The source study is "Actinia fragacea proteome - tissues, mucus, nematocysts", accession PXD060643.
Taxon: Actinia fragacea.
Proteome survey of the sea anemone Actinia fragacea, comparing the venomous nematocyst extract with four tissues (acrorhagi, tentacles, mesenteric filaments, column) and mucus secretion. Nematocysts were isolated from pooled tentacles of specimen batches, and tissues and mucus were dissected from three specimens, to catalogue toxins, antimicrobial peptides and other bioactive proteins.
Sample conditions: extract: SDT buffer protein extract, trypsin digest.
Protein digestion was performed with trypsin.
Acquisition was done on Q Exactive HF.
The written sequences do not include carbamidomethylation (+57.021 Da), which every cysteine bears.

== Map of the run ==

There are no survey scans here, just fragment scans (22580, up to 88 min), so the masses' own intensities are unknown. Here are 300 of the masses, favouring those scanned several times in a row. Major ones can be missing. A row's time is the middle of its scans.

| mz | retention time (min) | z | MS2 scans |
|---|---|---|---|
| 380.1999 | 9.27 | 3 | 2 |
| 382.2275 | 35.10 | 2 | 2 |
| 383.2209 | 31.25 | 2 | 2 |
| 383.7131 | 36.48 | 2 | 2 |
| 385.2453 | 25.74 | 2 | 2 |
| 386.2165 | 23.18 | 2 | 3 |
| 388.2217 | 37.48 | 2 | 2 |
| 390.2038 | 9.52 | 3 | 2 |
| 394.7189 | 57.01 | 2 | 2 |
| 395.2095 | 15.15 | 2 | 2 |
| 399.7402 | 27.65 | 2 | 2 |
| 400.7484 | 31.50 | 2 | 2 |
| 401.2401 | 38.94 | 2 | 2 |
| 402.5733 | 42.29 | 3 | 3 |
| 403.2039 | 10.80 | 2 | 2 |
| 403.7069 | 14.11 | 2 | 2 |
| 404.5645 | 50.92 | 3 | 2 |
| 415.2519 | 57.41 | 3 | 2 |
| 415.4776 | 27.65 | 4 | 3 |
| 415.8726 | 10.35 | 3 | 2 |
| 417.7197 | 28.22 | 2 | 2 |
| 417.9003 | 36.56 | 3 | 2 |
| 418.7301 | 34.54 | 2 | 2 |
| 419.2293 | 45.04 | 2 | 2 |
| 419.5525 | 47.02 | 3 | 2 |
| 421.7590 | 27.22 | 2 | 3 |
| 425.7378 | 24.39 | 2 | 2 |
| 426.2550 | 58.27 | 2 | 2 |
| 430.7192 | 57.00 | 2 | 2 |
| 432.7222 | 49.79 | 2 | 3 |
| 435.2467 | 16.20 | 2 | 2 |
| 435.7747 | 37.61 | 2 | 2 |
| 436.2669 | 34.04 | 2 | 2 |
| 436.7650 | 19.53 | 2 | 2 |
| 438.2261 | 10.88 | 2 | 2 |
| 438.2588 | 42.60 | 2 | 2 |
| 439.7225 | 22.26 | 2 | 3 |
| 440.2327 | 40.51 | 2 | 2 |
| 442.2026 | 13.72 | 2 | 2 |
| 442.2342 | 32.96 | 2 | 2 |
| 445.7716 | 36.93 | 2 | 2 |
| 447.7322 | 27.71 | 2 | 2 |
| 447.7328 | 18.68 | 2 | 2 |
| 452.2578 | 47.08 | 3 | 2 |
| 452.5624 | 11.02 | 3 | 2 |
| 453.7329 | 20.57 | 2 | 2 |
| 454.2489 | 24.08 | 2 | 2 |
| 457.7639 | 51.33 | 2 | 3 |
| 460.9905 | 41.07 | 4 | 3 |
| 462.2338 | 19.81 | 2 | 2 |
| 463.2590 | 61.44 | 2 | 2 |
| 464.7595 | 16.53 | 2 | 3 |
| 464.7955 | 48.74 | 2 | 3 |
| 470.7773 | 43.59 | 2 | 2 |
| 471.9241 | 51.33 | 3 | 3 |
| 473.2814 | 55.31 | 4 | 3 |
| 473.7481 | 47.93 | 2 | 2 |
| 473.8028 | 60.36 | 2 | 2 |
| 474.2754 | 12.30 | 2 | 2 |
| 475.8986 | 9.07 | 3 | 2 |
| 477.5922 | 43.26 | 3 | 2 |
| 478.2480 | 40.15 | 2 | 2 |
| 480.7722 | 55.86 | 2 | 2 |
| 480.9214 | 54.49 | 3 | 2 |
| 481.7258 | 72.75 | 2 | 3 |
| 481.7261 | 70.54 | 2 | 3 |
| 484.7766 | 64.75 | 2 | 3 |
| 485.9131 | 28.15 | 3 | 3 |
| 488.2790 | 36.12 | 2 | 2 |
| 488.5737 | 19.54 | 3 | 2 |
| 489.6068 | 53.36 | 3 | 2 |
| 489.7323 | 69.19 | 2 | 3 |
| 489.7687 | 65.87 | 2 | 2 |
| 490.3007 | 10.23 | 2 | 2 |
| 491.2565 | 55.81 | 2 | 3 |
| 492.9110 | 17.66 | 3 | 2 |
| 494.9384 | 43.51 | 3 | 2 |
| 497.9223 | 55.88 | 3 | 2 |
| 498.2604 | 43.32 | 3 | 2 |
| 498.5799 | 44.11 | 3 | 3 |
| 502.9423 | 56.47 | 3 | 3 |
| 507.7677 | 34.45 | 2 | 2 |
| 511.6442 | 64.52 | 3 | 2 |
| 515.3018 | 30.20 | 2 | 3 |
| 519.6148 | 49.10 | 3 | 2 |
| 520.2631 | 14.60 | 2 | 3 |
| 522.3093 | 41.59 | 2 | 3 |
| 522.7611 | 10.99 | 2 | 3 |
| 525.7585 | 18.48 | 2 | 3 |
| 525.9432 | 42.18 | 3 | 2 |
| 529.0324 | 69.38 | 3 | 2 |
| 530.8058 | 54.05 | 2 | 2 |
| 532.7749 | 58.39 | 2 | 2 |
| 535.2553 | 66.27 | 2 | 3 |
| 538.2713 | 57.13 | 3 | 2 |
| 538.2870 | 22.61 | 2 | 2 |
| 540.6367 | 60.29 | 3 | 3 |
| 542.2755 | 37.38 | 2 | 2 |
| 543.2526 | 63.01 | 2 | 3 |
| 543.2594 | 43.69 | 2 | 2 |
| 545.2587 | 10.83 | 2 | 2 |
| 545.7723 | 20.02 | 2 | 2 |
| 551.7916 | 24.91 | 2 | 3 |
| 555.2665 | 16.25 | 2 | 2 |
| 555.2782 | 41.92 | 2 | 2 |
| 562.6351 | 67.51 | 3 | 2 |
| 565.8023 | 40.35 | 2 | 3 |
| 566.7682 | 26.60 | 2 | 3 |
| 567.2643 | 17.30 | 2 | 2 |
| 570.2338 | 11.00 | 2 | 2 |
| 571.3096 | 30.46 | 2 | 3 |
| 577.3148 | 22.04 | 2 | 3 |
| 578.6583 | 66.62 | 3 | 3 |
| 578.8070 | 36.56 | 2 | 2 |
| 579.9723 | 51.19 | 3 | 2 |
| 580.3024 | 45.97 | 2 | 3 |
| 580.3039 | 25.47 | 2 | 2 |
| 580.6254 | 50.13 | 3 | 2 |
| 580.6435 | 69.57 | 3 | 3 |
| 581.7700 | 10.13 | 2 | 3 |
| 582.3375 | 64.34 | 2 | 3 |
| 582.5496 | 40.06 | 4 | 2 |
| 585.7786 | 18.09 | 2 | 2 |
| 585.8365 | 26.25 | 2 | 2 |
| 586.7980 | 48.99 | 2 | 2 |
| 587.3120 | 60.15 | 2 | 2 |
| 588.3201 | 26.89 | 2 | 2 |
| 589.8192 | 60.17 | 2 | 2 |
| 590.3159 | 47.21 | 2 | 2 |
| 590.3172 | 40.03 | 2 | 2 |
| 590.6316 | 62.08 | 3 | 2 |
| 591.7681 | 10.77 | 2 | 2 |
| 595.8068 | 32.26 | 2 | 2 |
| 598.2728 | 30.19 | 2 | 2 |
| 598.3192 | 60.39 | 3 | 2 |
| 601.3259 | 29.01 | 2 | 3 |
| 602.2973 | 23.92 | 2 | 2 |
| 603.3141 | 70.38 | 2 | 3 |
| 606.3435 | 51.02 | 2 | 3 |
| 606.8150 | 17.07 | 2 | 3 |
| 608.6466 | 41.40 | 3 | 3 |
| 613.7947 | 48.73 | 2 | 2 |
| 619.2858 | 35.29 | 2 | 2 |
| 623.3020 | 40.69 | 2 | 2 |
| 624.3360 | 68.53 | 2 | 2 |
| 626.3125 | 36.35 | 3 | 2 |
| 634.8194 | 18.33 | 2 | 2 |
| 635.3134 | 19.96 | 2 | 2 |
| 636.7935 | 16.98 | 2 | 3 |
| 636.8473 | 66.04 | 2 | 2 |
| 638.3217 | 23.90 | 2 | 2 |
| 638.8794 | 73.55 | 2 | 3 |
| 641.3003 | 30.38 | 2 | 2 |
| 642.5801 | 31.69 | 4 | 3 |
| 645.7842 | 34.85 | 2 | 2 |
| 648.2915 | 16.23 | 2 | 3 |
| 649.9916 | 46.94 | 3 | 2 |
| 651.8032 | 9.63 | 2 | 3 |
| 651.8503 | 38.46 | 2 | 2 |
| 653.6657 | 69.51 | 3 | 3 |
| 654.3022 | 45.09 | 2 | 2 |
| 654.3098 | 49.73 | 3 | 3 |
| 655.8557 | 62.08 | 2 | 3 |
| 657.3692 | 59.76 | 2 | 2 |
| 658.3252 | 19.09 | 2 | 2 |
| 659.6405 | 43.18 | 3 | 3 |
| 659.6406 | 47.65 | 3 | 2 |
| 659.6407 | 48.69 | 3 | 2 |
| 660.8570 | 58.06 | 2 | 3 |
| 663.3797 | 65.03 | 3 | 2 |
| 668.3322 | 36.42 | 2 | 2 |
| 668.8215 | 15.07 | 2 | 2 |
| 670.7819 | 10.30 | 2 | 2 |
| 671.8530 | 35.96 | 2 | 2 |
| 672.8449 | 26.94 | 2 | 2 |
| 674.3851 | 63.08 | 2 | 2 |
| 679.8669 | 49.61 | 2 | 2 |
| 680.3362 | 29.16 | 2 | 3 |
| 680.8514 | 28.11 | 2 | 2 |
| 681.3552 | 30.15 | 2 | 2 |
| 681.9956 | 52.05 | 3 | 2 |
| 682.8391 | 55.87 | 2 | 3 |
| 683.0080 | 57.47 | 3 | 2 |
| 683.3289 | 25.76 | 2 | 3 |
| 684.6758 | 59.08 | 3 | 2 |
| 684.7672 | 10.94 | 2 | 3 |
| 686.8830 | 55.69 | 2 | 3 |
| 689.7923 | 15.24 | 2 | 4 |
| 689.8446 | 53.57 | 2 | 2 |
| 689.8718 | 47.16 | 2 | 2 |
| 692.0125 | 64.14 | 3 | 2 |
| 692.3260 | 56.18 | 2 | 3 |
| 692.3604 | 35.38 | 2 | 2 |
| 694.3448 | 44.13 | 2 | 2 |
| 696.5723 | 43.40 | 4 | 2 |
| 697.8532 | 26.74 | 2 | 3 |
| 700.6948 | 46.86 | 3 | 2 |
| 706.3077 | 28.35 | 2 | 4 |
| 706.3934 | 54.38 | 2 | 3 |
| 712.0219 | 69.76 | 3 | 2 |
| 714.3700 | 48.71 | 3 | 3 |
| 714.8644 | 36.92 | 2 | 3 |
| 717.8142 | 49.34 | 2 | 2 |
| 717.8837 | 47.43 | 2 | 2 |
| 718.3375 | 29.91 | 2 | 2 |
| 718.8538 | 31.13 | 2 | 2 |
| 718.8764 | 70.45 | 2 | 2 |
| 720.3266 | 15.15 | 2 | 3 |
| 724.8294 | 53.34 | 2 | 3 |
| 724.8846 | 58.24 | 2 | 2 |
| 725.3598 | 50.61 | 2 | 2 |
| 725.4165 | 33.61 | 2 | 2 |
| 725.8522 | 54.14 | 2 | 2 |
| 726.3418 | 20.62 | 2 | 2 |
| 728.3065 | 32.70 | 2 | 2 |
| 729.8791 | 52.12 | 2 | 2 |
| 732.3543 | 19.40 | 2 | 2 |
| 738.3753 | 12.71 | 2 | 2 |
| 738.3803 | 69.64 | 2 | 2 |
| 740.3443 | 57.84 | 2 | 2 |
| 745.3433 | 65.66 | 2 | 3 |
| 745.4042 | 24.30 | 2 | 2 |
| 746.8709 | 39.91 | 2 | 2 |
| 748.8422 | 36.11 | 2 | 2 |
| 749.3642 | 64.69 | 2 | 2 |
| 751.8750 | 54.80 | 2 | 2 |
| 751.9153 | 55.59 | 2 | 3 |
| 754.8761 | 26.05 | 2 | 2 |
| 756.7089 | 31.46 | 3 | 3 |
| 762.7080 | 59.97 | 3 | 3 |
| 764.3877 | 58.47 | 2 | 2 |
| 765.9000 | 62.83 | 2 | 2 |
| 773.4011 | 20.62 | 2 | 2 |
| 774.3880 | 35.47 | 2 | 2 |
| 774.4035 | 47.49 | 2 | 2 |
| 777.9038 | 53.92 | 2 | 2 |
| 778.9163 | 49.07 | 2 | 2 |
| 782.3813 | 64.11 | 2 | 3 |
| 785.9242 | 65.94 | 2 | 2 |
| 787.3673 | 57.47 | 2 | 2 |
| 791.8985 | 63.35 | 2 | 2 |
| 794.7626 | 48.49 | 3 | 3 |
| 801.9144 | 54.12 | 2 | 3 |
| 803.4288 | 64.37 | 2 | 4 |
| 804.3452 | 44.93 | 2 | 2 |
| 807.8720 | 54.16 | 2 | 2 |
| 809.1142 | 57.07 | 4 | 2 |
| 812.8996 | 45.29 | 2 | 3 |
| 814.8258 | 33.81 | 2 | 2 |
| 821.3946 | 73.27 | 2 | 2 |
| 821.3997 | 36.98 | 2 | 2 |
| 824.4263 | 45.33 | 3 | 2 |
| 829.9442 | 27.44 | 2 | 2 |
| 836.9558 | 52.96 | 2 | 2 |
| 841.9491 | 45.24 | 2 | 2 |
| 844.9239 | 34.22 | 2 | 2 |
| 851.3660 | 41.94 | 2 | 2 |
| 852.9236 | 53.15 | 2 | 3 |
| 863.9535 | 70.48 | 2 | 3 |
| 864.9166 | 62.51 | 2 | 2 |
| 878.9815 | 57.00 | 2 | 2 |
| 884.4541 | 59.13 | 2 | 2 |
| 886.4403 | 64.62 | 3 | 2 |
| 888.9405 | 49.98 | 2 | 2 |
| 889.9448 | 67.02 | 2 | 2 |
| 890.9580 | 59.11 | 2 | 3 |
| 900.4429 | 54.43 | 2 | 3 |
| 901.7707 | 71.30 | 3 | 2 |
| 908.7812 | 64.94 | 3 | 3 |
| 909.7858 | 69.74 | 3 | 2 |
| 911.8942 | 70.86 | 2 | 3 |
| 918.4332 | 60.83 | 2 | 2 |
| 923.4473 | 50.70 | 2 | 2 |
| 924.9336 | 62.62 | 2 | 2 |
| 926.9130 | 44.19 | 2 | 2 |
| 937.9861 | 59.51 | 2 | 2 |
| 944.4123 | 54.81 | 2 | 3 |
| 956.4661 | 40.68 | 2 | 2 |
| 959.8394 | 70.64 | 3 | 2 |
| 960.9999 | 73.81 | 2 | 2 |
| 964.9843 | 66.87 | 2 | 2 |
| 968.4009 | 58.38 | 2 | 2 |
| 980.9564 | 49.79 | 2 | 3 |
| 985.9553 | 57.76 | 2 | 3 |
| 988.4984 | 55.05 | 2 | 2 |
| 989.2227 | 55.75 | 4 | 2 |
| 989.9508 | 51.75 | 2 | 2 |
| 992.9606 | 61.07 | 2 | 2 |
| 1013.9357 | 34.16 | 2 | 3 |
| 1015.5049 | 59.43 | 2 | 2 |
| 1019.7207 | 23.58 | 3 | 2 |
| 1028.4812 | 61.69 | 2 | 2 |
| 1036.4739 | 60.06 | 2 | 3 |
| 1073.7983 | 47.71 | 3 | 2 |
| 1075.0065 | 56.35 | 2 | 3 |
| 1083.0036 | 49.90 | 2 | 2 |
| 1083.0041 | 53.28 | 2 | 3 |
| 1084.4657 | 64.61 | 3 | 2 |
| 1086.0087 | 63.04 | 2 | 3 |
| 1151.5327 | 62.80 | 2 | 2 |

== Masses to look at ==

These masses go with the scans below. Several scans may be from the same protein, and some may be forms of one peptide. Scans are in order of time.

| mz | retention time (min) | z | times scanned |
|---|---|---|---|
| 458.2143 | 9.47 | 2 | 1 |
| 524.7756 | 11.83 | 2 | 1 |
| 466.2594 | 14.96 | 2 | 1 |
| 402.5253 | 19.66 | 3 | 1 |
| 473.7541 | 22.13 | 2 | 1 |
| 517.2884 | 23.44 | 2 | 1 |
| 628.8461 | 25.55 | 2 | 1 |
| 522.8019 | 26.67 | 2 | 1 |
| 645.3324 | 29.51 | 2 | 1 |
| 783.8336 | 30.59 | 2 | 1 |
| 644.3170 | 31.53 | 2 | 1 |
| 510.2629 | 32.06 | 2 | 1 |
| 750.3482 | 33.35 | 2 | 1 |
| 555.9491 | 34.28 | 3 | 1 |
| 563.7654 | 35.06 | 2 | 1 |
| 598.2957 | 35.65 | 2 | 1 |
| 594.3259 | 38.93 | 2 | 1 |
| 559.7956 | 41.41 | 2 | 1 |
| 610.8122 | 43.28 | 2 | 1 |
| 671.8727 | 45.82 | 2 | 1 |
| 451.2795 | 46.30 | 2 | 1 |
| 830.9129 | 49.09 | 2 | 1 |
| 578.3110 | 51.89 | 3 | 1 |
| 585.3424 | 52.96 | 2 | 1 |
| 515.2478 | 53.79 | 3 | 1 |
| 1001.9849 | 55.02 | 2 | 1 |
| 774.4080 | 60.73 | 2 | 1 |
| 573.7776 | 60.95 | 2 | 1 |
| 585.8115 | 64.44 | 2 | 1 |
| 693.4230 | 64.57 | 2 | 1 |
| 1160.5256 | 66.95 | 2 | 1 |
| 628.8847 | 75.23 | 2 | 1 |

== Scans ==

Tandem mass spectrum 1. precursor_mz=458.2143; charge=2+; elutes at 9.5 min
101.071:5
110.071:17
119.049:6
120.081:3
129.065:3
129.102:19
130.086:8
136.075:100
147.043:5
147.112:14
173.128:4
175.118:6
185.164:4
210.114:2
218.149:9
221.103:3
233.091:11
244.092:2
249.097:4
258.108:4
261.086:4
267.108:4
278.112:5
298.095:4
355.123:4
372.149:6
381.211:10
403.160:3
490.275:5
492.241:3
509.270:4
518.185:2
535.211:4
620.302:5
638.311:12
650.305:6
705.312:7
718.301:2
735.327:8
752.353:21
Assigned peaks:
y1	147.112
y2	218.149
y3	381.211
y4	509.270
y5	638.311
y6	752.353
b2	278.112
b4	535.211
y1-H2O	129.102
y1-NH3	130.086
y4-NH3	492.241
y5-H2O	620.302
y6-NH3	735.327
b2-NH3	261.086
b4-NH3	518.185
NE internal	244.092
EQ internal	258.108
NEQ internal	372.149
imm(Q)	101.071
imm(Y)	136.075
Top hit: YNEQYAK (prob. 0.99)
From: Uncharacterized protein LOC116294986 (LOC116294986, A0A6P8HTI4, Actinia tenebrosa)

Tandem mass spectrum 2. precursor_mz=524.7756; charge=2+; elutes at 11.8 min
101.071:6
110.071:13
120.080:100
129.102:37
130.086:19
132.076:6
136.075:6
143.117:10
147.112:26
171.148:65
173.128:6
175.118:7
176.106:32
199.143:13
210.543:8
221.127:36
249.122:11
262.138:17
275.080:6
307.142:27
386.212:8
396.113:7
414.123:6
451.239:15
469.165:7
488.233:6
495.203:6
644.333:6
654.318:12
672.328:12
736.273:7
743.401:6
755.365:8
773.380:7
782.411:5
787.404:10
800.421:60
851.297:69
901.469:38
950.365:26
Assigned peaks:
y1	147.112
y2	262.138
y4	488.233
y5	644.333
y6	743.401
y7	800.421
y8	901.469
y8++	451.239
b2	249.122
b7	787.404
y1-H2O	129.102
y1-NH3	130.086
y7-H2O	782.411
a2	221.127
imm(F)	120.080
Top hit: FTGVRPEDK (prob. 0.99)
From: 60S ribosomal protein L7a (LOC116298215, A0A6P8I3M9, Actinia tenebrosa)

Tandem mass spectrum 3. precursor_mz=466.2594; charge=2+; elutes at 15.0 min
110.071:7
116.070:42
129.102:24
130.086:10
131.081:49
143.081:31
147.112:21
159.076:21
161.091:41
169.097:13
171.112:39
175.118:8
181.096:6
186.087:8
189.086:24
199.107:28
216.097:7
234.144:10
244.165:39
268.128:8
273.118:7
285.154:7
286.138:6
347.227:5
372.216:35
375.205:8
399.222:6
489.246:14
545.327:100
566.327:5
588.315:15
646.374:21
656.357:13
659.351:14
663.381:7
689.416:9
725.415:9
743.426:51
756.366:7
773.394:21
Assigned peaks:
y1	147.112
y5	545.327
y6	646.374
y7	743.426
y7++	372.216
b2	189.086
b3	286.138
y1-H2O	129.102
y1-NH3	130.086
y7-H2O	725.415
b3-H2O	268.128
a2	161.091
TP-CO internal	171.112
TP-H2O internal	181.096
TP internal	199.107
PSTL internal	399.222
Top hit: STPTPSTLK (prob. 0.99)
From: Fasciclin-2-like isoform X1 (LOC116302270, A0A6P8ILU3, Actinia tenebrosa)

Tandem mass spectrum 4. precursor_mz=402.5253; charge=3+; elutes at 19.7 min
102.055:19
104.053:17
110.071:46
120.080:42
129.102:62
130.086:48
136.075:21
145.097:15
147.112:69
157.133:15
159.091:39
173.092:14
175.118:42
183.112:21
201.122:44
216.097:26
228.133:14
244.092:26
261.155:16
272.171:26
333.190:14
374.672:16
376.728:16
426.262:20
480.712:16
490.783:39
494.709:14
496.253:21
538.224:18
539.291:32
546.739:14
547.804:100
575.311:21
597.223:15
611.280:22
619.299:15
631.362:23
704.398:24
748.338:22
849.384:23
Assigned peaks:
y1	147.112
y2	333.190
y3	496.253
y4	611.280
y5	748.338
y5++	374.672
y6	849.384
y8++	546.739
b2	228.133
y1-H2O	129.102
y1-NH3	130.086
y7-H2O++	480.712
y8-NH3++	538.224
imm(E)	102.055
imm(H)	110.071
imm(Y)	136.075
imm(W)	159.091
Top hit: INETHDYWK (prob. 0.99)
From: Inorganic pyrophosphatase (LOC116288228, A0A6P8HE66, Actinia tenebrosa)

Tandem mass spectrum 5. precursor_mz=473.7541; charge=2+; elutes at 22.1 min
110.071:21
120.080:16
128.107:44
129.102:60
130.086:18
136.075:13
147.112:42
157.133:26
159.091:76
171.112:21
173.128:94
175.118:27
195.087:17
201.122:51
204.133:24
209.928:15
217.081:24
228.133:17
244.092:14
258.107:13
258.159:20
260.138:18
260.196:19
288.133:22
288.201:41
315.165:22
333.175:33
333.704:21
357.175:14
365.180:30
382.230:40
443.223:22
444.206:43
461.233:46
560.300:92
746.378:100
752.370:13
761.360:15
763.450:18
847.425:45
Assigned peaks:
y1	147.112
y2	204.133
y3	333.175
y4	461.233
y5	560.300
y6	746.378
y7	847.425
b2	201.122
y1-H2O	129.102
y1-NH3	130.086
y3-H2O	315.165
y4-H2O	443.223
y4-NH3	444.206
y6-NH3++	365.180
a2	173.128
VQ internal	228.133
QE internal	258.107
TW-CO internal	260.138
TW internal	288.133
VQE internal	357.175
imm(W)	159.091
Top hit: VTWVQEGK (prob. 0.99)
From: 15-oxoprostaglandin 13-reductase (LOC116302321, A0A6P8IL17, Actinia tenebrosa)

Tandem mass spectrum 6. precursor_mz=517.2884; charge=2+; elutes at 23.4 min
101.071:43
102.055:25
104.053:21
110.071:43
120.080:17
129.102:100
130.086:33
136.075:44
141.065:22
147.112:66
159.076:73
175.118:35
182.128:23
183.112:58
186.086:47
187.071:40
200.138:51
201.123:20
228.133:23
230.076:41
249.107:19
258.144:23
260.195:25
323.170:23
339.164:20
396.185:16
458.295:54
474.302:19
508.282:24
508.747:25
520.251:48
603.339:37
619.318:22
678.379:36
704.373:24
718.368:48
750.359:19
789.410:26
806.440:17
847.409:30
Assigned peaks:
y1	147.112
y2	260.195
y4	458.295
y6	678.379
y7	806.440
b2	228.133
y1-H2O	129.102
y1-NH3	130.086
y7-NH3	789.410
b3-NH3	339.164
b4-NH3	396.185
a1	101.071
a2	200.138
precursor-H2O++	508.282
imm(Y)	136.075
Top hit: QVQGYPTIK (prob. 0.99)
From: protein disulfide-isomerase (LOC116298807, A0A6P8I3T1, Actinia tenebrosa)

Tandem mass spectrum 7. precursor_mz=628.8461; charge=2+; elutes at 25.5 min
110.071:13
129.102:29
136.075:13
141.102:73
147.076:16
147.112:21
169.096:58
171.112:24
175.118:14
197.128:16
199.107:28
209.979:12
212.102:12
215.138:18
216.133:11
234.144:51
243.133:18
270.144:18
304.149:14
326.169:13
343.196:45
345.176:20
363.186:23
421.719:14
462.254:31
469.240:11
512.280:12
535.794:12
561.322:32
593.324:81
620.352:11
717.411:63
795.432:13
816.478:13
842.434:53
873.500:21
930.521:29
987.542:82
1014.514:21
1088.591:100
Assigned peaks:
y1	147.112
y2	234.144
y3	363.186
y4	462.254
y5	561.322
y7	717.411
y8	816.478
y9	873.500
y10	930.521
y11	987.542
y12	1088.591
y13++	593.324
b2	169.096
b3	270.144
b10	795.432
y1-H2O	129.102
y2-H2O	216.133
y3-H2O	345.176
y12-H2O++	535.794
a2	141.102
PT-CO internal	171.112
PT internal	199.107
PTGGGV internal	469.240
Top hit: APTGGGVGVVVESK (prob. 0.99)
From: 15-oxoprostaglandin 13-reductase (LOC116302321, A0A6P8IL17, Actinia tenebrosa)

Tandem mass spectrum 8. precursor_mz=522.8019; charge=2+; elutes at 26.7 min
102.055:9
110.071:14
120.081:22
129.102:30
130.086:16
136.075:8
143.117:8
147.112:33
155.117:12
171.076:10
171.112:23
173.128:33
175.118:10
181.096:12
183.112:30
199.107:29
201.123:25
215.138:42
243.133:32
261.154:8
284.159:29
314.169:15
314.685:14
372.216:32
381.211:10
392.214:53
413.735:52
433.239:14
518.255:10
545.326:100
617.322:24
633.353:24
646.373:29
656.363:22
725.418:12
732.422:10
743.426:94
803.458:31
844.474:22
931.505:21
Relative to scan 3, this peptide measures about 113.09 Da heavier. Shared peaks include that scan's y1, y5, y6, y7 and y7++.
Assigned peaks:
y1	147.112
y5	545.326
y6	646.373
y7	743.426
y7++	372.216
y8	844.474
y9	931.505
b2	201.123
y1-H2O	129.102
y1-NH3	130.086
y6-H2O++	314.685
y7-H2O	725.418
y8-H2O++	413.735
b2-H2O	183.112
b3-H2O	284.159
b4-H2O	381.211
a2	173.128
TP-CO internal	171.112
TP-H2O internal	181.096
TP internal	199.107
TL internal	215.138
Top hit: LSTPTPSTLK (prob. 0.99)
From: Fasciclin-2-like isoform X1 (LOC116302270, A0A6P8ILU3, Actinia tenebrosa)

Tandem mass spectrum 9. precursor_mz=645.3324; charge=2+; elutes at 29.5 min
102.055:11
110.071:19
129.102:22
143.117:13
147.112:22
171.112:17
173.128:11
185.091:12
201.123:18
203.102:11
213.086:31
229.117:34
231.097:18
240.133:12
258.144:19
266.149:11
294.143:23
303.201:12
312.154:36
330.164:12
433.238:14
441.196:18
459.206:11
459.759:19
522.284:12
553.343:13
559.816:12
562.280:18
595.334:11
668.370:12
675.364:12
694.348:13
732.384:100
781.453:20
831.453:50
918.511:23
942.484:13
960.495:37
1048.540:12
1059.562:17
Assigned peaks:
y1	147.112
y4	433.238
y5	562.280
y6	675.364
y7	732.384
y8	831.453
y9	960.495
y10	1059.562
b2	231.097
b3	330.164
b4	459.206
y1-H2O	129.102
y2-NH3	201.123
y9-H2O	942.484
b2-H2O	213.086
b3-H2O	312.154
b4-H2O	441.196
a1	102.055
a2	203.102
GL-CO internal	143.117
GL internal	171.112
VE internal	229.117
Top hit: ETVEVGLENTAK (prob. 0.99)
From: 15-oxoprostaglandin 13-reductase (LOC116302321, A0A6P8IL17, Actinia tenebrosa)

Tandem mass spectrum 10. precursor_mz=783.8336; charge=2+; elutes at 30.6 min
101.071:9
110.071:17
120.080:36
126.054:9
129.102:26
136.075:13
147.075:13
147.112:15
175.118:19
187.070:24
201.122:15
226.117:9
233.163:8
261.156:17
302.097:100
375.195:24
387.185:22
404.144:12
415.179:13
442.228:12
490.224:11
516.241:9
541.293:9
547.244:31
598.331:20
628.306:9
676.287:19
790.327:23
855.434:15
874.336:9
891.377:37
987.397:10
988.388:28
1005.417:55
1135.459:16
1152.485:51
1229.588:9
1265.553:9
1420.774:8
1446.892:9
Assigned peaks:
y1	147.112
y3	261.156
y4	375.195
y5	490.224
y6	547.244
y8	790.327
y10	1005.417
y11	1152.485
b2	187.070
b3	302.097
b4	415.179
b6	676.287
b8	891.377
y1-H2O	129.102
y10-H2O	987.397
y10-NH3	988.388
y11-NH3	1135.459
a4	387.185
imm(F)	120.080
Top hit: GEDLFNTNEGDNGGK (prob. 0.99)
From: Uncharacterized protein LOC116294986 (LOC116294986, A0A6P8HTI4, Actinia tenebrosa)

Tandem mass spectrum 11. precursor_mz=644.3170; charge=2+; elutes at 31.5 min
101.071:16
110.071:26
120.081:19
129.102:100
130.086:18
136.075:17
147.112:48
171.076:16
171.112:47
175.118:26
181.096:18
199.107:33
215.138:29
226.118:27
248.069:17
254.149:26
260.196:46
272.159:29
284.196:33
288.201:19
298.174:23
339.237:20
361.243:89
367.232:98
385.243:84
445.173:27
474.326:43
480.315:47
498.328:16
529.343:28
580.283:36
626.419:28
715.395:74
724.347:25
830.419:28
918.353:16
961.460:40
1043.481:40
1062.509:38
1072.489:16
Assigned peaks:
y1	147.112
y7	715.395
y8	830.419
y9	961.460
y10	1062.509
y11++	580.283
b3	226.118
y1-H2O	129.102
y1-NH3	130.086
a2	101.071
PTMD internal	445.173
Top hit: GAPTMDPDIAATK (prob. 0.99)
From: Dynein regulatory complex protein 11-like (LOC116305454, A0A6P8IVA5, Actinia tenebrosa)

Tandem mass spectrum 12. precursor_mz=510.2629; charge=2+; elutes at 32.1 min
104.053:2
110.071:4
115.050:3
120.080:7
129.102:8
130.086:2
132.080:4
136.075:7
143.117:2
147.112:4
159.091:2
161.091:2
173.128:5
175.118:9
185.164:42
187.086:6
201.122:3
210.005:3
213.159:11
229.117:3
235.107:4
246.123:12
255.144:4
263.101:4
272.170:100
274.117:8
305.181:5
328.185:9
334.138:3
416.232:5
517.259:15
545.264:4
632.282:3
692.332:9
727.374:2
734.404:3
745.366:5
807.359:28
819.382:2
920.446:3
Assigned peaks:
y1	175.118
y2	272.170
y5	545.264
y6	692.332
y7	807.359
y8	920.446
b2	213.159
b3	328.185
y2-NH3	255.144
a2	185.164
ID-CO internal	201.122
ID internal	229.117
DF-CO internal	235.107
DF internal	263.101
DFA internal	334.138
imm(F)	120.080
Top hit: VIDFASDPR (prob. 0.99)
From: Fasciclin-2-like isoform X1 (LOC116302270, A0A6P8ILU3, Actinia tenebrosa)

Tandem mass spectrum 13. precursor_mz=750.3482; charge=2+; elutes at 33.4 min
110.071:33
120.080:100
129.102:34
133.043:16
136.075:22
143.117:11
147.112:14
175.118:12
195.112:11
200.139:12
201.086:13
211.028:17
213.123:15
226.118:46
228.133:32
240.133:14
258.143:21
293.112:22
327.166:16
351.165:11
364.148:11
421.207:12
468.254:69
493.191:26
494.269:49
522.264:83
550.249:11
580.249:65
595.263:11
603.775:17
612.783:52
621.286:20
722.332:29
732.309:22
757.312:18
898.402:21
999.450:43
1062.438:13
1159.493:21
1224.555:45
Assigned peaks:
y1	147.112
y4	468.254
y7	898.402
y8	999.450
y10	1224.555
y10++	612.783
y1-H2O	129.102
y10-H2O++	603.775
PQT internal	327.166
PQTWED internal	757.312
imm(H)	110.071
imm(F)	120.080
Top hit: GAFPQTWEDPSHK (prob. 0.90)
From: Inorganic pyrophosphatase (LOC116288228, A0A6P8HE66, Actinia tenebrosa)

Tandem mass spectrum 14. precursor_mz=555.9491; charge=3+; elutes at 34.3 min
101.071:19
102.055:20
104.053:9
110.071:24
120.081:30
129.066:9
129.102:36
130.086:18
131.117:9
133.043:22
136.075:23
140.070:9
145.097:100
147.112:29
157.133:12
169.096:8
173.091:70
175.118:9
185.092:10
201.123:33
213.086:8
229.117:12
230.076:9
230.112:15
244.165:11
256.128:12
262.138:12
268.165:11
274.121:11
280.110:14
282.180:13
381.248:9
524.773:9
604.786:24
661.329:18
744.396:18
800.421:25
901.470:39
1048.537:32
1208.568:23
Compared with scan 2, the neutral mass is about 617.29 Da heavier. Shared peaks include that scan's y1, y2, y7 and y8.
Assigned peaks:
y1	147.112
y2	262.138
y7	800.421
y8	901.470
y9	1048.537
y9++	524.773
y10	1208.568
y10++	604.786
y11++	661.329
b2	173.091
y1-H2O	129.102
y1-NH3	130.086
b3-H2O	256.128
a2	145.097
LC internal	274.121
imm(E)	102.055
imm(F)	120.081
imm(C(cam))	133.043
Top hit: TATALCFTGVRPEDK (prob. 0.99)
From: 60S ribosomal protein L7a (LOC116298215, A0A6P8I3M9, Actinia tenebrosa)

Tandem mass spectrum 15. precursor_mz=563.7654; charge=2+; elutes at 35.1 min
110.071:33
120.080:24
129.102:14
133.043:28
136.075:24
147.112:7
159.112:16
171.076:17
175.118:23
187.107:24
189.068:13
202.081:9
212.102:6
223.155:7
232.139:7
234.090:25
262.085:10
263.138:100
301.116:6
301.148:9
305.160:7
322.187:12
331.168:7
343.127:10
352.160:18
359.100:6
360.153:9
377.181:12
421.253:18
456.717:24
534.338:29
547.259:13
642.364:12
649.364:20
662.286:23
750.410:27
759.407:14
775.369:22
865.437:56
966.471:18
Assigned peaks:
y1	175.118
y2	232.139
y4	547.259
y5	662.286
y6	775.369
y7++	456.717
b3	352.160
a2	187.107
imm(H)	110.071
Top hit: DVHIDWEGR (prob. 0.99)
From: Fasciclin-2-like isoform X1 (LOC116302270, A0A6P8ILU3, Actinia tenebrosa)

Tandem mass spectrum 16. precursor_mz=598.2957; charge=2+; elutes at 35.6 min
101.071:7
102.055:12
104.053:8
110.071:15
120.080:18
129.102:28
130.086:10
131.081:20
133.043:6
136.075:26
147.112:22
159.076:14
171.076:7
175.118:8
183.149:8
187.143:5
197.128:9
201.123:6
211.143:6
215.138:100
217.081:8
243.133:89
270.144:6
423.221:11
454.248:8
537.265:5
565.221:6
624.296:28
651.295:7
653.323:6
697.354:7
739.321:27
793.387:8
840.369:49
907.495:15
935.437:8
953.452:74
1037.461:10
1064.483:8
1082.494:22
Assigned peaks:
y1	147.112
y3	423.221
y4	537.265
y5	624.296
y6	739.321
y7	840.369
y8	953.452
y9	1082.494
b2	243.133
y1-H2O	129.102
y1-NH3	130.086
y8-H2O	935.437
y9-H2O	1064.483
a2	215.138
TD internal	217.081
imm(E)	102.055
imm(F)	120.080
Top hit: IELTDSNFEK (prob. 0.99)
From: protein disulfide-isomerase (LOC116298807, A0A6P8I3T1, Actinia tenebrosa)

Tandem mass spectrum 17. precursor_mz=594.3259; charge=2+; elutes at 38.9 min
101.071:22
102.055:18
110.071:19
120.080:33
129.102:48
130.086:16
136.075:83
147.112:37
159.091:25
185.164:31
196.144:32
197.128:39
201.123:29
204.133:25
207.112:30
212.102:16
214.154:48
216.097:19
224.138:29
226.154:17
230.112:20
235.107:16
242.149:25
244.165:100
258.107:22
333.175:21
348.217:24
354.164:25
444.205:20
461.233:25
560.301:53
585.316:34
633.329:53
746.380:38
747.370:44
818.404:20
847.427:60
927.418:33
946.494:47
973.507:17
Relative to scan 5, this peptide measures about 241.14 Da heavier. The peaks in common include that scan's y1, y2, y3, y4, y5, y6 and y7.
Assigned peaks:
y1	147.112
y2	204.133
y3	333.175
y4	461.233
y5	560.301
y6	746.380
y7	847.427
y8	946.494
b2	242.149
y1-H2O	129.102
y1-NH3	130.086
y4-NH3	444.205
b2-H2O	224.138
a1	101.071
a2	214.154
precursor-H2O++	585.316
imm(E)	102.055
imm(W)	159.091
Top hit: QLVTWVQEGK (prob. 0.99)
From: 15-oxoprostaglandin 13-reductase (LOC116302321, A0A6P8IL17, Actinia tenebrosa)

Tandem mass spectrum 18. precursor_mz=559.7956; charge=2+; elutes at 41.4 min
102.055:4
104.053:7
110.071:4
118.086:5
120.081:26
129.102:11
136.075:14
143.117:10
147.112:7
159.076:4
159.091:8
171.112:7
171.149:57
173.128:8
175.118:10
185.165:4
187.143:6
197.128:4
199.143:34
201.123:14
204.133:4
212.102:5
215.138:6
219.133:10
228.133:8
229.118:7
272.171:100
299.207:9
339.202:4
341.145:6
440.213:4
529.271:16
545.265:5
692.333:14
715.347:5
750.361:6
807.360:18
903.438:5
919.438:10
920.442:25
Compared with scan 12, this peptide measures about 99.07 Da heavier. Shared peaks include scan 12's y1, y2, y5, y6, y7 and y8.
Assigned peaks:
y1	175.118
y2	272.171
y5	545.265
y6	692.333
y7	807.360
y8	920.442
b2	199.143
a2	171.149
AS internal	159.076
ID-CO internal	201.123
ID internal	229.118
imm(F)	120.081
Top hit: VVIDFASDPR (prob. 0.99)
From: Fasciclin-2-like isoform X1 (LOC116302270, A0A6P8ILU3, Actinia tenebrosa)

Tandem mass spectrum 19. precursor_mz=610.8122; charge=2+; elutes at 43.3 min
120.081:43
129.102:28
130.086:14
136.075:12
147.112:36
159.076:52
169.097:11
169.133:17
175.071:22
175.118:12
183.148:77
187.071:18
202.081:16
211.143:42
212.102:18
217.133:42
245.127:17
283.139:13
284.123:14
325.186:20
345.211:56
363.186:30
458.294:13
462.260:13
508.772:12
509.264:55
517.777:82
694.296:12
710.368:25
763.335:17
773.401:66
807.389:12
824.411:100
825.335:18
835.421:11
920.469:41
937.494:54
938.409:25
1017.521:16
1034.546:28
Assigned peaks:
y1	147.112
y3	363.186
y6	710.368
y7	824.411
y8	937.494
y9	1034.546
y9++	517.777
b2	187.071
b3	284.123
y1-H2O	129.102
y1-NH3	130.086
y7-NH3	807.389
y8-NH3	920.469
y9-NH3	1017.521
y9-H2O++	508.772
y9-NH3++	509.264
a2	159.076
AP internal	169.097
PL-CO internal	183.148
PL internal	211.143
PLN internal	325.186
imm(F)	120.081
Top hit: DAPLNTFVTDK (prob. 0.99)
From: Uncharacterized protein LOC116294986 (LOC116294986, A0A6P8HTI4, Actinia tenebrosa)

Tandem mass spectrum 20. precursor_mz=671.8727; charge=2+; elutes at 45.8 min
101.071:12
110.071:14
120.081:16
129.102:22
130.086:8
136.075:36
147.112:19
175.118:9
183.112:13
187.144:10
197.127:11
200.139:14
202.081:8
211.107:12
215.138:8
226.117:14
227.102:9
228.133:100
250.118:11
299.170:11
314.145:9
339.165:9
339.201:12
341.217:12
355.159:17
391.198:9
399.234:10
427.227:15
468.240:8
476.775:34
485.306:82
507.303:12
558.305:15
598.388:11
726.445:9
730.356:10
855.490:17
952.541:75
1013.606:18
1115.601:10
Assigned peaks:
y1	147.112
y5	485.306
y6	598.388
y7	726.445
y8	855.490
y9	952.541
y9++	476.775
y10	1115.601
y10++	558.305
b2	228.133
b3	391.198
y1-H2O	129.102
y1-NH3	130.086
b2-NH3	211.107
a2	200.139
PGA internal	226.117
PE internal	227.102
QIP internal	339.201
PEQ internal	355.159
PEQI internal	468.240
imm(Q)	101.071
imm(Y)	136.075
Top hit: LNYPEQIPGALK (prob. 0.99)
From: 15-oxoprostaglandin 13-reductase (LOC116302321, A0A6P8IL17, Actinia tenebrosa)

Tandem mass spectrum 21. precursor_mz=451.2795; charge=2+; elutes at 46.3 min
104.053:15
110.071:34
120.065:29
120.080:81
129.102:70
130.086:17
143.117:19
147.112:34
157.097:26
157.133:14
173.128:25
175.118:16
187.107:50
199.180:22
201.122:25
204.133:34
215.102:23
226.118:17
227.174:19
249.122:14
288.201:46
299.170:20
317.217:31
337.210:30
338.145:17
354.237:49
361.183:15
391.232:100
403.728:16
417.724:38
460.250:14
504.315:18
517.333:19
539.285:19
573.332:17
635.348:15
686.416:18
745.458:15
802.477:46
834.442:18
Assigned peaks:
y1	147.112
y3	391.232
y4	504.315
y7	745.458
y8	802.477
b2	157.097
y1-NH3	130.086
a2	129.102
GGAL internal	299.170
imm(F)	120.080
Top hit: VGGALLPFK (prob. 0.98)
From: Protein crumbs-like (LOC116293790, A0A6P8HPW3, Actinia tenebrosa)

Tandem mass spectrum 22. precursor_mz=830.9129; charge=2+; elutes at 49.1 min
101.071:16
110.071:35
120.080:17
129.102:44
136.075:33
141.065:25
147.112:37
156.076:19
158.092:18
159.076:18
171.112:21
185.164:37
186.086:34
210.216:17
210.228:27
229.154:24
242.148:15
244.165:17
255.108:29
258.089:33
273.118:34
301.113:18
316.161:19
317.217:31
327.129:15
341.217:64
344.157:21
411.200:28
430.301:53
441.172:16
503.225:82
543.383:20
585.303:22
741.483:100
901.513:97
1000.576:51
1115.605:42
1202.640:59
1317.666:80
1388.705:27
Assigned peaks:
y1	147.112
y3	317.217
y4	430.301
y5	543.383
y7	741.483
y8	901.513
y9	1000.576
y10	1115.605
y11	1202.640
y12	1317.666
y13	1388.705
b2	159.076
b3	273.118
b4	344.157
y1-H2O	129.102
b2-H2O	141.065
b3-H2O	255.108
b4-NH3	327.129
b5-H2O	441.172
a4	316.161
NA-CO internal	158.092
LG internal	171.112
NA internal	186.086
CP internal	258.089
NAD internal	301.113
Top hit: GTNADSDVCPTILGIK (prob. 0.99)
From: Delta-aminolevulinic acid dehydratase (LOC116296922, A0A6P8HWX5, Actinia tenebrosa)

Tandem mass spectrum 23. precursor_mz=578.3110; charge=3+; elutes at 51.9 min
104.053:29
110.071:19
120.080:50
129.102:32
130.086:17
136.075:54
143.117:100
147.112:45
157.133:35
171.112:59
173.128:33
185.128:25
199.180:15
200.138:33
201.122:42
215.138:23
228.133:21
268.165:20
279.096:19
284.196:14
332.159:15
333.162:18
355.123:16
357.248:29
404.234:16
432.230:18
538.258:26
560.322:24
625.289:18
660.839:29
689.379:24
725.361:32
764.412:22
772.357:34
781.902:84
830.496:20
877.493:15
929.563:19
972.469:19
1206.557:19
Assigned peaks:
y1	147.112
y3	357.248
y11++	660.839
y12++	725.361
y13++	781.902
b2	171.112
b3	284.196
y1-H2O	129.102
y1-NH3	130.086
a2	143.117
FSP internal	332.159
imm(F)	120.080
Top hit: AVLESLREDEFSPLK (prob. 0.90)
From: UDP-N-acetylglucosamine diphosphorylase (LOC116307866, A0A6P8J369, Actinia tenebrosa)

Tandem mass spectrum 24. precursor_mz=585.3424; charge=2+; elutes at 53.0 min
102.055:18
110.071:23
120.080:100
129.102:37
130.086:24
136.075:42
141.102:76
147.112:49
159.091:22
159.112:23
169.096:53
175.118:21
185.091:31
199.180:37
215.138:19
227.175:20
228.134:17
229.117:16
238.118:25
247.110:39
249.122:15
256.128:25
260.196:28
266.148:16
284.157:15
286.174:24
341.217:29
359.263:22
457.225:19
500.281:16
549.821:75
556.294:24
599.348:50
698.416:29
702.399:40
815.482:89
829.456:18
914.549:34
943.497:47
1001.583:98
Assigned peaks:
y1	175.118
y4	500.281
y5	599.348
y6	698.416
y7	829.456
y8	943.497
b2	227.175
b3	341.217
a2	199.180
imm(E)	102.055
Top hit: LLNMVVEVPR (prob. 0.99)
From: Inorganic pyrophosphatase (LOC116288228, A0A6P8HE66, Actinia tenebrosa)

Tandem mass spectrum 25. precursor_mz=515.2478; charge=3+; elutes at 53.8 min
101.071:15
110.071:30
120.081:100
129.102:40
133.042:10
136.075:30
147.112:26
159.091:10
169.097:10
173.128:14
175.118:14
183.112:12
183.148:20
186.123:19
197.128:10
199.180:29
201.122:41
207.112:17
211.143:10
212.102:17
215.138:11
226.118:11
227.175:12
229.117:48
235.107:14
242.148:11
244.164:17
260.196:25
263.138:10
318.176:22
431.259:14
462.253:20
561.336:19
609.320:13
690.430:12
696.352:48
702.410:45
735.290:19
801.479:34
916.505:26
Assigned peaks:
y1	147.112
y2	260.196
y4	462.253
y5	609.320
y6	696.352
b7	735.290
y1-H2O	129.102
b2-H2O	226.118
imm(F)	120.081
Top hit: DKDGDGFISFSDLK (prob. 0.90)
From: Calmodulin-like isoform X1 (LOC116309065, A0A6P8J5S5, Actinia tenebrosa)

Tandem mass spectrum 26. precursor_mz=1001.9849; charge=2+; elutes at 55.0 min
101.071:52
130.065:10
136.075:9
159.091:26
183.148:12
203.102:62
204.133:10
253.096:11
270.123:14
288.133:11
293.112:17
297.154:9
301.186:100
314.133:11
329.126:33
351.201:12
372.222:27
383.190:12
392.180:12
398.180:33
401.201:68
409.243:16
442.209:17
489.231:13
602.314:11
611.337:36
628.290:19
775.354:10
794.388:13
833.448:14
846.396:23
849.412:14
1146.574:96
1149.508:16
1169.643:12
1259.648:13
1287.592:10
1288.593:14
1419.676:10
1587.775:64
Assigned peaks:
y2	204.133
y3	301.186
y4	372.222
y8	833.448
y11	1146.574
y12	1259.648
y13	1419.676
y15	1587.775
y15++	794.388
b2	288.133
y16-H2O++	849.412
b2-H2O	270.123
b3-H2O	398.180
QPA internal	297.154
PTD internal	314.133
PAC internal	329.126
PACL internal	442.209
PTDSVQ internal	628.290
imm(Q)	101.071
imm(W)	159.091
Top hit: WTQPACLPTDSVQFAPGK (prob. 0.99)
From: Chymotrypsin-like elastase family member 2A (LOC116287656, A0A6P8HBZ9, Actinia tenebrosa)

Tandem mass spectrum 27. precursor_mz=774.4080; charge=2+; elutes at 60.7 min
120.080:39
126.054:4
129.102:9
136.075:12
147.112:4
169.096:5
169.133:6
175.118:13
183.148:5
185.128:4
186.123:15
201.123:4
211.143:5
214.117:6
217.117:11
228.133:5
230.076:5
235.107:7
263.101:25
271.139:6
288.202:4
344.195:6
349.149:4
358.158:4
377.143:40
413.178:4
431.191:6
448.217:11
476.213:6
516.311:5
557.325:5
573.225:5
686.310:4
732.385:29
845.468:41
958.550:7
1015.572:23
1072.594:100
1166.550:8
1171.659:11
Assigned peaks:
y1	175.118
y2	288.202
y4	516.311
y6	732.385
y7	845.468
y8	958.550
y9	1015.572
y10	1072.594
y11	1171.659
b2	263.101
b3	377.143
b4	476.213
b6-NH3	573.225
b7-NH3	686.310
a2	235.107
a3	349.149
a4	448.217
NV-CO internal	186.123
IS internal	201.123
NV internal	214.117
GGI internal	228.133
DN internal	230.076
NVG internal	271.139
EEV internal	358.158
imm(F)	120.080
Top hit: FDNVGGIISEEVIR (prob. 0.99)
From: 15-oxoprostaglandin 13-reductase (LOC116302321, A0A6P8IL17, Actinia tenebrosa)

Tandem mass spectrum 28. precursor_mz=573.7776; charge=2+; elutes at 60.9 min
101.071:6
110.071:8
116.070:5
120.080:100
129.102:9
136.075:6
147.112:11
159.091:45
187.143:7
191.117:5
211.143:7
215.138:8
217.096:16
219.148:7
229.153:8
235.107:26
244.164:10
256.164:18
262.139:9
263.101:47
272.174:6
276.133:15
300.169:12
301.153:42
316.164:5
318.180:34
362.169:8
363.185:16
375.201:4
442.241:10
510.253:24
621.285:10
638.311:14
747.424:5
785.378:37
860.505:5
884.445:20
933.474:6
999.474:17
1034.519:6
Assigned peaks:
y1	147.112
y2	262.139
y3	363.185
y4	510.253
y5	638.311
y6	785.378
y7	884.445
y8	999.474
b2	263.101
b3	362.169
y1-H2O	129.102
y5-NH3	621.285
a2	235.107
FQ internal	276.133
VFQ internal	375.201
imm(Q)	101.071
imm(F)	120.080
Top hit: FDVFQFTDK (prob. 0.99)
From: UDP-N-acetylglucosamine diphosphorylase (LOC116307866, A0A6P8J369, Actinia tenebrosa)

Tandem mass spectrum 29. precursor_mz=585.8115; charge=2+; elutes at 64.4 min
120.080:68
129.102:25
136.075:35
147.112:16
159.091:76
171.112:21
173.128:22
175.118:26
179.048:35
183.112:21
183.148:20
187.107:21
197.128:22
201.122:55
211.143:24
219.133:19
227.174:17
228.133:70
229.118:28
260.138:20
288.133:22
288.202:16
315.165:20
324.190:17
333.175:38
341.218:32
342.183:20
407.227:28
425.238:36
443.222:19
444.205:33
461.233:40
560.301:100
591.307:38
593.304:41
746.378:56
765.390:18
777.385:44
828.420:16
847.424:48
Compared with scan 17, this peptide measures about 17.03 Da lighter. The peaks in common include scan 17's y1, y3, y4, y5, y6 and y7.
Assigned peaks:
y1	147.112
y3	333.175
y4	461.233
y5	560.301
y6	746.378
y7	847.424
b3	324.190
b4	425.238
y1-H2O	129.102
y2-NH3	187.107
y3-H2O	315.165
y4-H2O	443.222
y4-NH3	444.205
b4-H2O	407.227
b5-H2O	593.304
a2	197.128
VT-CO internal	173.128
VT-H2O internal	183.112
VT internal	201.122
VQ internal	228.133
TW-CO internal	260.138
TW internal	288.133
imm(W)	159.091
Top hit: [Gln->pyro-Glu]-QLVTWVQEGK (prob. 0.99)
From: 15-oxoprostaglandin 13-reductase (LOC116302321, A0A6P8IL17, Actinia tenebrosa)

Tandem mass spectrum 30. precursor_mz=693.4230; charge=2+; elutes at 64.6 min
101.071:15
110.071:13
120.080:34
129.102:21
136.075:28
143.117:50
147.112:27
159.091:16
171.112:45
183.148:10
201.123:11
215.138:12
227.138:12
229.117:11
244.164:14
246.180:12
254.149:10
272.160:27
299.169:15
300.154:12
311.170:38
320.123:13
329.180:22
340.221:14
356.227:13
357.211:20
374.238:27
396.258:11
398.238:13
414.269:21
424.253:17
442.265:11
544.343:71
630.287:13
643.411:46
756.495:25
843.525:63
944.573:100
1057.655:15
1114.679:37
Assigned peaks:
y1	147.112
y2	246.180
y3	374.238
y5	544.343
y6	643.411
y7	756.495
y8	843.525
y9	944.573
y10	1057.655
y11	1114.679
b2	171.112
b3	272.160
b4	329.180
b5	442.265
y1-H2O	129.102
y3-H2O	356.227
y3-NH3	357.211
b3-H2O	254.149
b4-H2O	311.170
b5-H2O	424.253
a2	143.117
a3	244.164
a5	414.269
SL internal	201.123
LT internal	215.138
GIQ internal	299.169
VGIQ internal	398.238
imm(Q)	101.071
Top hit: GLTGLTSLVGIQVK (prob. 0.99)
From: 15-oxoprostaglandin 13-reductase (LOC116302321, A0A6P8IL17, Actinia tenebrosa)

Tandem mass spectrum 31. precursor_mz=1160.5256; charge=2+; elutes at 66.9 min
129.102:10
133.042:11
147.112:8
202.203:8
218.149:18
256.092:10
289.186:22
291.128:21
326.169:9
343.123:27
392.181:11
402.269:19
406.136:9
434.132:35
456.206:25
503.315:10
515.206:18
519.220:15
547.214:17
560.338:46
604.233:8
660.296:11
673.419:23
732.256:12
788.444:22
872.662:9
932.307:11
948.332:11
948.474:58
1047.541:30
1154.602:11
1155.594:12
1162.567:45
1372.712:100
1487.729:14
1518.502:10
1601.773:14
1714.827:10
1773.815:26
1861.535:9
Assigned peaks:
y1	147.112
y2	218.149
y3	289.186
y4	402.269
y5	503.315
y6	560.338
y7	673.419
y8	788.444
y9	948.474
y10	1047.541
y11	1162.567
y13	1372.712
y14	1487.729
y15	1601.773
y17	1773.815
b4	434.132
b5	547.214
b6	604.233
b9	948.332
y1-H2O	129.102
b3-H2O	256.092
a4	406.136
a5	519.220
DPI internal	326.169
imm(C(cam))	133.042
Top hit: DTGCLGDNDPIDVCDIGTLAAK (prob. 0.99)
From: Inorganic pyrophosphatase (LOC116288228, A0A6P8HE66, Actinia tenebrosa)

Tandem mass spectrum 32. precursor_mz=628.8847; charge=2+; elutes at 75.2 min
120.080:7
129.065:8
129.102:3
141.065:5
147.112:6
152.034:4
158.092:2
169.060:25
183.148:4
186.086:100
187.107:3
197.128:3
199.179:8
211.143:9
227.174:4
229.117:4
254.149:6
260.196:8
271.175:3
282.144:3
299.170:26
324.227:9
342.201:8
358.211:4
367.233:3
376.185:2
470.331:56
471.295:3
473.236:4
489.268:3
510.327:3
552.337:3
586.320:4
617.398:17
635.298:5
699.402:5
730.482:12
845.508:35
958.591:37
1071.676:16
Assigned peaks:
y1	147.112
y2	260.196
y4	470.331
y5	617.398
y6	730.482
y7	845.508
y8	958.591
y9	1071.676
b2	186.086
b3	299.170
y1-H2O	129.102
b2-NH3	169.060
b3-NH3	282.144
a2	158.092
a3	271.175
PL-CO internal	183.148
IL-CO internal	199.179
PL internal	211.143
IL internal	227.174
LD internal	229.117
PLL internal	324.227
ILD internal	342.201
IFP internal	358.211
DIF internal	376.185
IFPL internal	471.295
DIFP internal	473.236
LDIF internal	489.268
imm(F)	120.080
Top hit: GQILDIFPLLK (prob. 0.99)
From: Steroid 21-hydroxylase (LOC116287483, A0A6P8H3J2, Actinia tenebrosa)

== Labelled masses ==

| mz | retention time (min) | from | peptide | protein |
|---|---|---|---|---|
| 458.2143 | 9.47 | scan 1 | YNEQYAK | Uncharacterized protein LOC116294986 (A0A6P8HTI4) |
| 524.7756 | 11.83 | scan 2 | FTGVRPEDK | 60S ribosomal protein L7a (A0A6P8I3M9) |
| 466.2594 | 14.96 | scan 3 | STPTPSTLK | Fasciclin-2-like isoform X1 (A0A6P8ILU3) |
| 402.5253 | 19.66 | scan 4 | INETHDYWK | Inorganic pyrophosphatase (A0A6P8HE66) |
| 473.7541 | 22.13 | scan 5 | VTWVQEGK | 15-oxoprostaglandin 13-reductase (A0A6P8IL17) |
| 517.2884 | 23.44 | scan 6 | QVQGYPTIK | protein disulfide-isomerase (A0A6P8I3T1) |
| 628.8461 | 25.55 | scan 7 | APTGGGVGVVVESK | 15-oxoprostaglandin 13-reductase (A0A6P8IL17) |
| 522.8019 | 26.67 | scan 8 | LSTPTPSTLK | Fasciclin-2-like isoform X1 (A0A6P8ILU3) |
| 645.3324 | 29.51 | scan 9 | ETVEVGLENTAK | 15-oxoprostaglandin 13-reductase (A0A6P8IL17) |
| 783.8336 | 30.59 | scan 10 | GEDLFNTNEGDNGGK | Uncharacterized protein LOC116294986 (A0A6P8HTI4) |
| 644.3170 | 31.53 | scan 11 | GAPTMDPDIAATK | Dynein regulatory complex protein 11-like (A0A6P8IVA5) |
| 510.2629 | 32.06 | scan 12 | VIDFASDPR | Fasciclin-2-like isoform X1 (A0A6P8ILU3) |
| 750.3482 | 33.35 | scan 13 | GAFPQTWEDPSHK | Inorganic pyrophosphatase (A0A6P8HE66) |
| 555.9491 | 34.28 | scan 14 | TATALCFTGVRPEDK | 60S ribosomal protein L7a (A0A6P8I3M9) |
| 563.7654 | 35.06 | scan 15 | DVHIDWEGR | Fasciclin-2-like isoform X1 (A0A6P8ILU3) |
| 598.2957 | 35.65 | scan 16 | IELTDSNFEK | protein disulfide-isomerase (A0A6P8I3T1) |
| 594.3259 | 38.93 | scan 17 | QLVTWVQEGK | 15-oxoprostaglandin 13-reductase (A0A6P8IL17) |
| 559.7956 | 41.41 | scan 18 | VVIDFASDPR | Fasciclin-2-like isoform X1 (A0A6P8ILU3) |
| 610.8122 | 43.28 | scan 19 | DAPLNTFVTDK | Uncharacterized protein LOC116294986 (A0A6P8HTI4) |
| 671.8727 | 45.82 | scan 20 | LNYPEQIPGALK | 15-oxoprostaglandin 13-reductase (A0A6P8IL17) |
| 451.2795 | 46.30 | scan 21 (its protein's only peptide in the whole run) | VGGALLPFK | Protein crumbs-like (A0A6P8HPW3) (rests on one peptide) |
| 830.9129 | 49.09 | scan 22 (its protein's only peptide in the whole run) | GTNADSDVCPTILGIK | Delta-aminolevulinic acid dehydratase (A0A6P8HWX5) (rests on one peptide) |
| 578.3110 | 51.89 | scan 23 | AVLESLREDEFSPLK | UDP-N-acetylglucosamine diphosphorylase (A0A6P8J369) |
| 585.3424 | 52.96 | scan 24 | LLNMVVEVPR | Inorganic pyrophosphatase (A0A6P8HE66) |
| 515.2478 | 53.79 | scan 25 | DKDGDGFISFSDLK | Calmodulin-like isoform X1 (A0A6P8J5S5) |
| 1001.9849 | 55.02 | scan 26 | WTQPACLPTDSVQFAPGK | Chymotrypsin-like elastase family member 2A (A0A6P8HBZ9) |
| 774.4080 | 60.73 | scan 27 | FDNVGGIISEEVIR | 15-oxoprostaglandin 13-reductase (A0A6P8IL17) |
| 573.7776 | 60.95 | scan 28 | FDVFQFTDK | UDP-N-acetylglucosamine diphosphorylase (A0A6P8J369) |
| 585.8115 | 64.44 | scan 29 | [Gln->pyro-Glu]-QLVTWVQEGK | 15-oxoprostaglandin 13-reductase (A0A6P8IL17) |
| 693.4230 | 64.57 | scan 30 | GLTGLTSLVGIQVK | 15-oxoprostaglandin 13-reductase (A0A6P8IL17) |
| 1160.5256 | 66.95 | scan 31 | DTGCLGDNDPIDVCDIGTLAAK | Inorganic pyrophosphatase (A0A6P8HE66) |
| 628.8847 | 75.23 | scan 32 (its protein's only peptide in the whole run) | GQILDIFPLLK | Steroid 21-hydroxylase (A0A6P8H3J2) (rests on one peptide) |

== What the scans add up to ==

- Scans 1, 10 and 19: 3 peptides of Uncharacterized protein LOC116294986 (LOC116294986, A0A6P8HTI4, Actinia tenebrosa). These scans cover residues 93-103, 116-122 and 163-177 of its 187 residues.
- Scans 2 and 14: 2 peptides of 60S ribosomal protein L7a (LOC116298215, A0A6P8I3M9, Actinia tenebrosa). These scans cover residues 198-212 of its 263 residues.
- Scans 3, 8, 12, 15 and 18: 5 peptides of Fasciclin-2-like isoform X1 (LOC116302270, A0A6P8ILU3, Actinia tenebrosa). These scans cover residues 161-170, 193-201 and 219-228 of its 831 residues.
- Scans 4, 13, 24 and 31: 4 peptides of Inorganic pyrophosphatase (LOC116288228, A0A6P8HE66, Actinia tenebrosa). These scans cover residues 81-90, 133-145, 148-169 and 258-266 of its 327 residues.
- Scans 5, 7, 9, 17, 20, 27, 29 and 30: 7 peptides of 15-oxoprostaglandin 13-reductase (LOC116302321, A0A6P8IL17, Actinia tenebrosa). These scans cover residues 76-89, 139-152, 234-247, 295-316 and 321-332 of its 353 residues.
- Scans 6 and 16: 2 peptides of protein disulfide-isomerase (LOC116298807, A0A6P8I3T1, Actinia tenebrosa). These scans cover residues 160-169 and 226-234 of its 439 residues.
- Scans 23 and 28: 2 peptides of UDP-N-acetylglucosamine diphosphorylase (LOC116307866, A0A6P8J369, Actinia tenebrosa). These scans cover residues 404-412 and 414-428 of its 529 residues.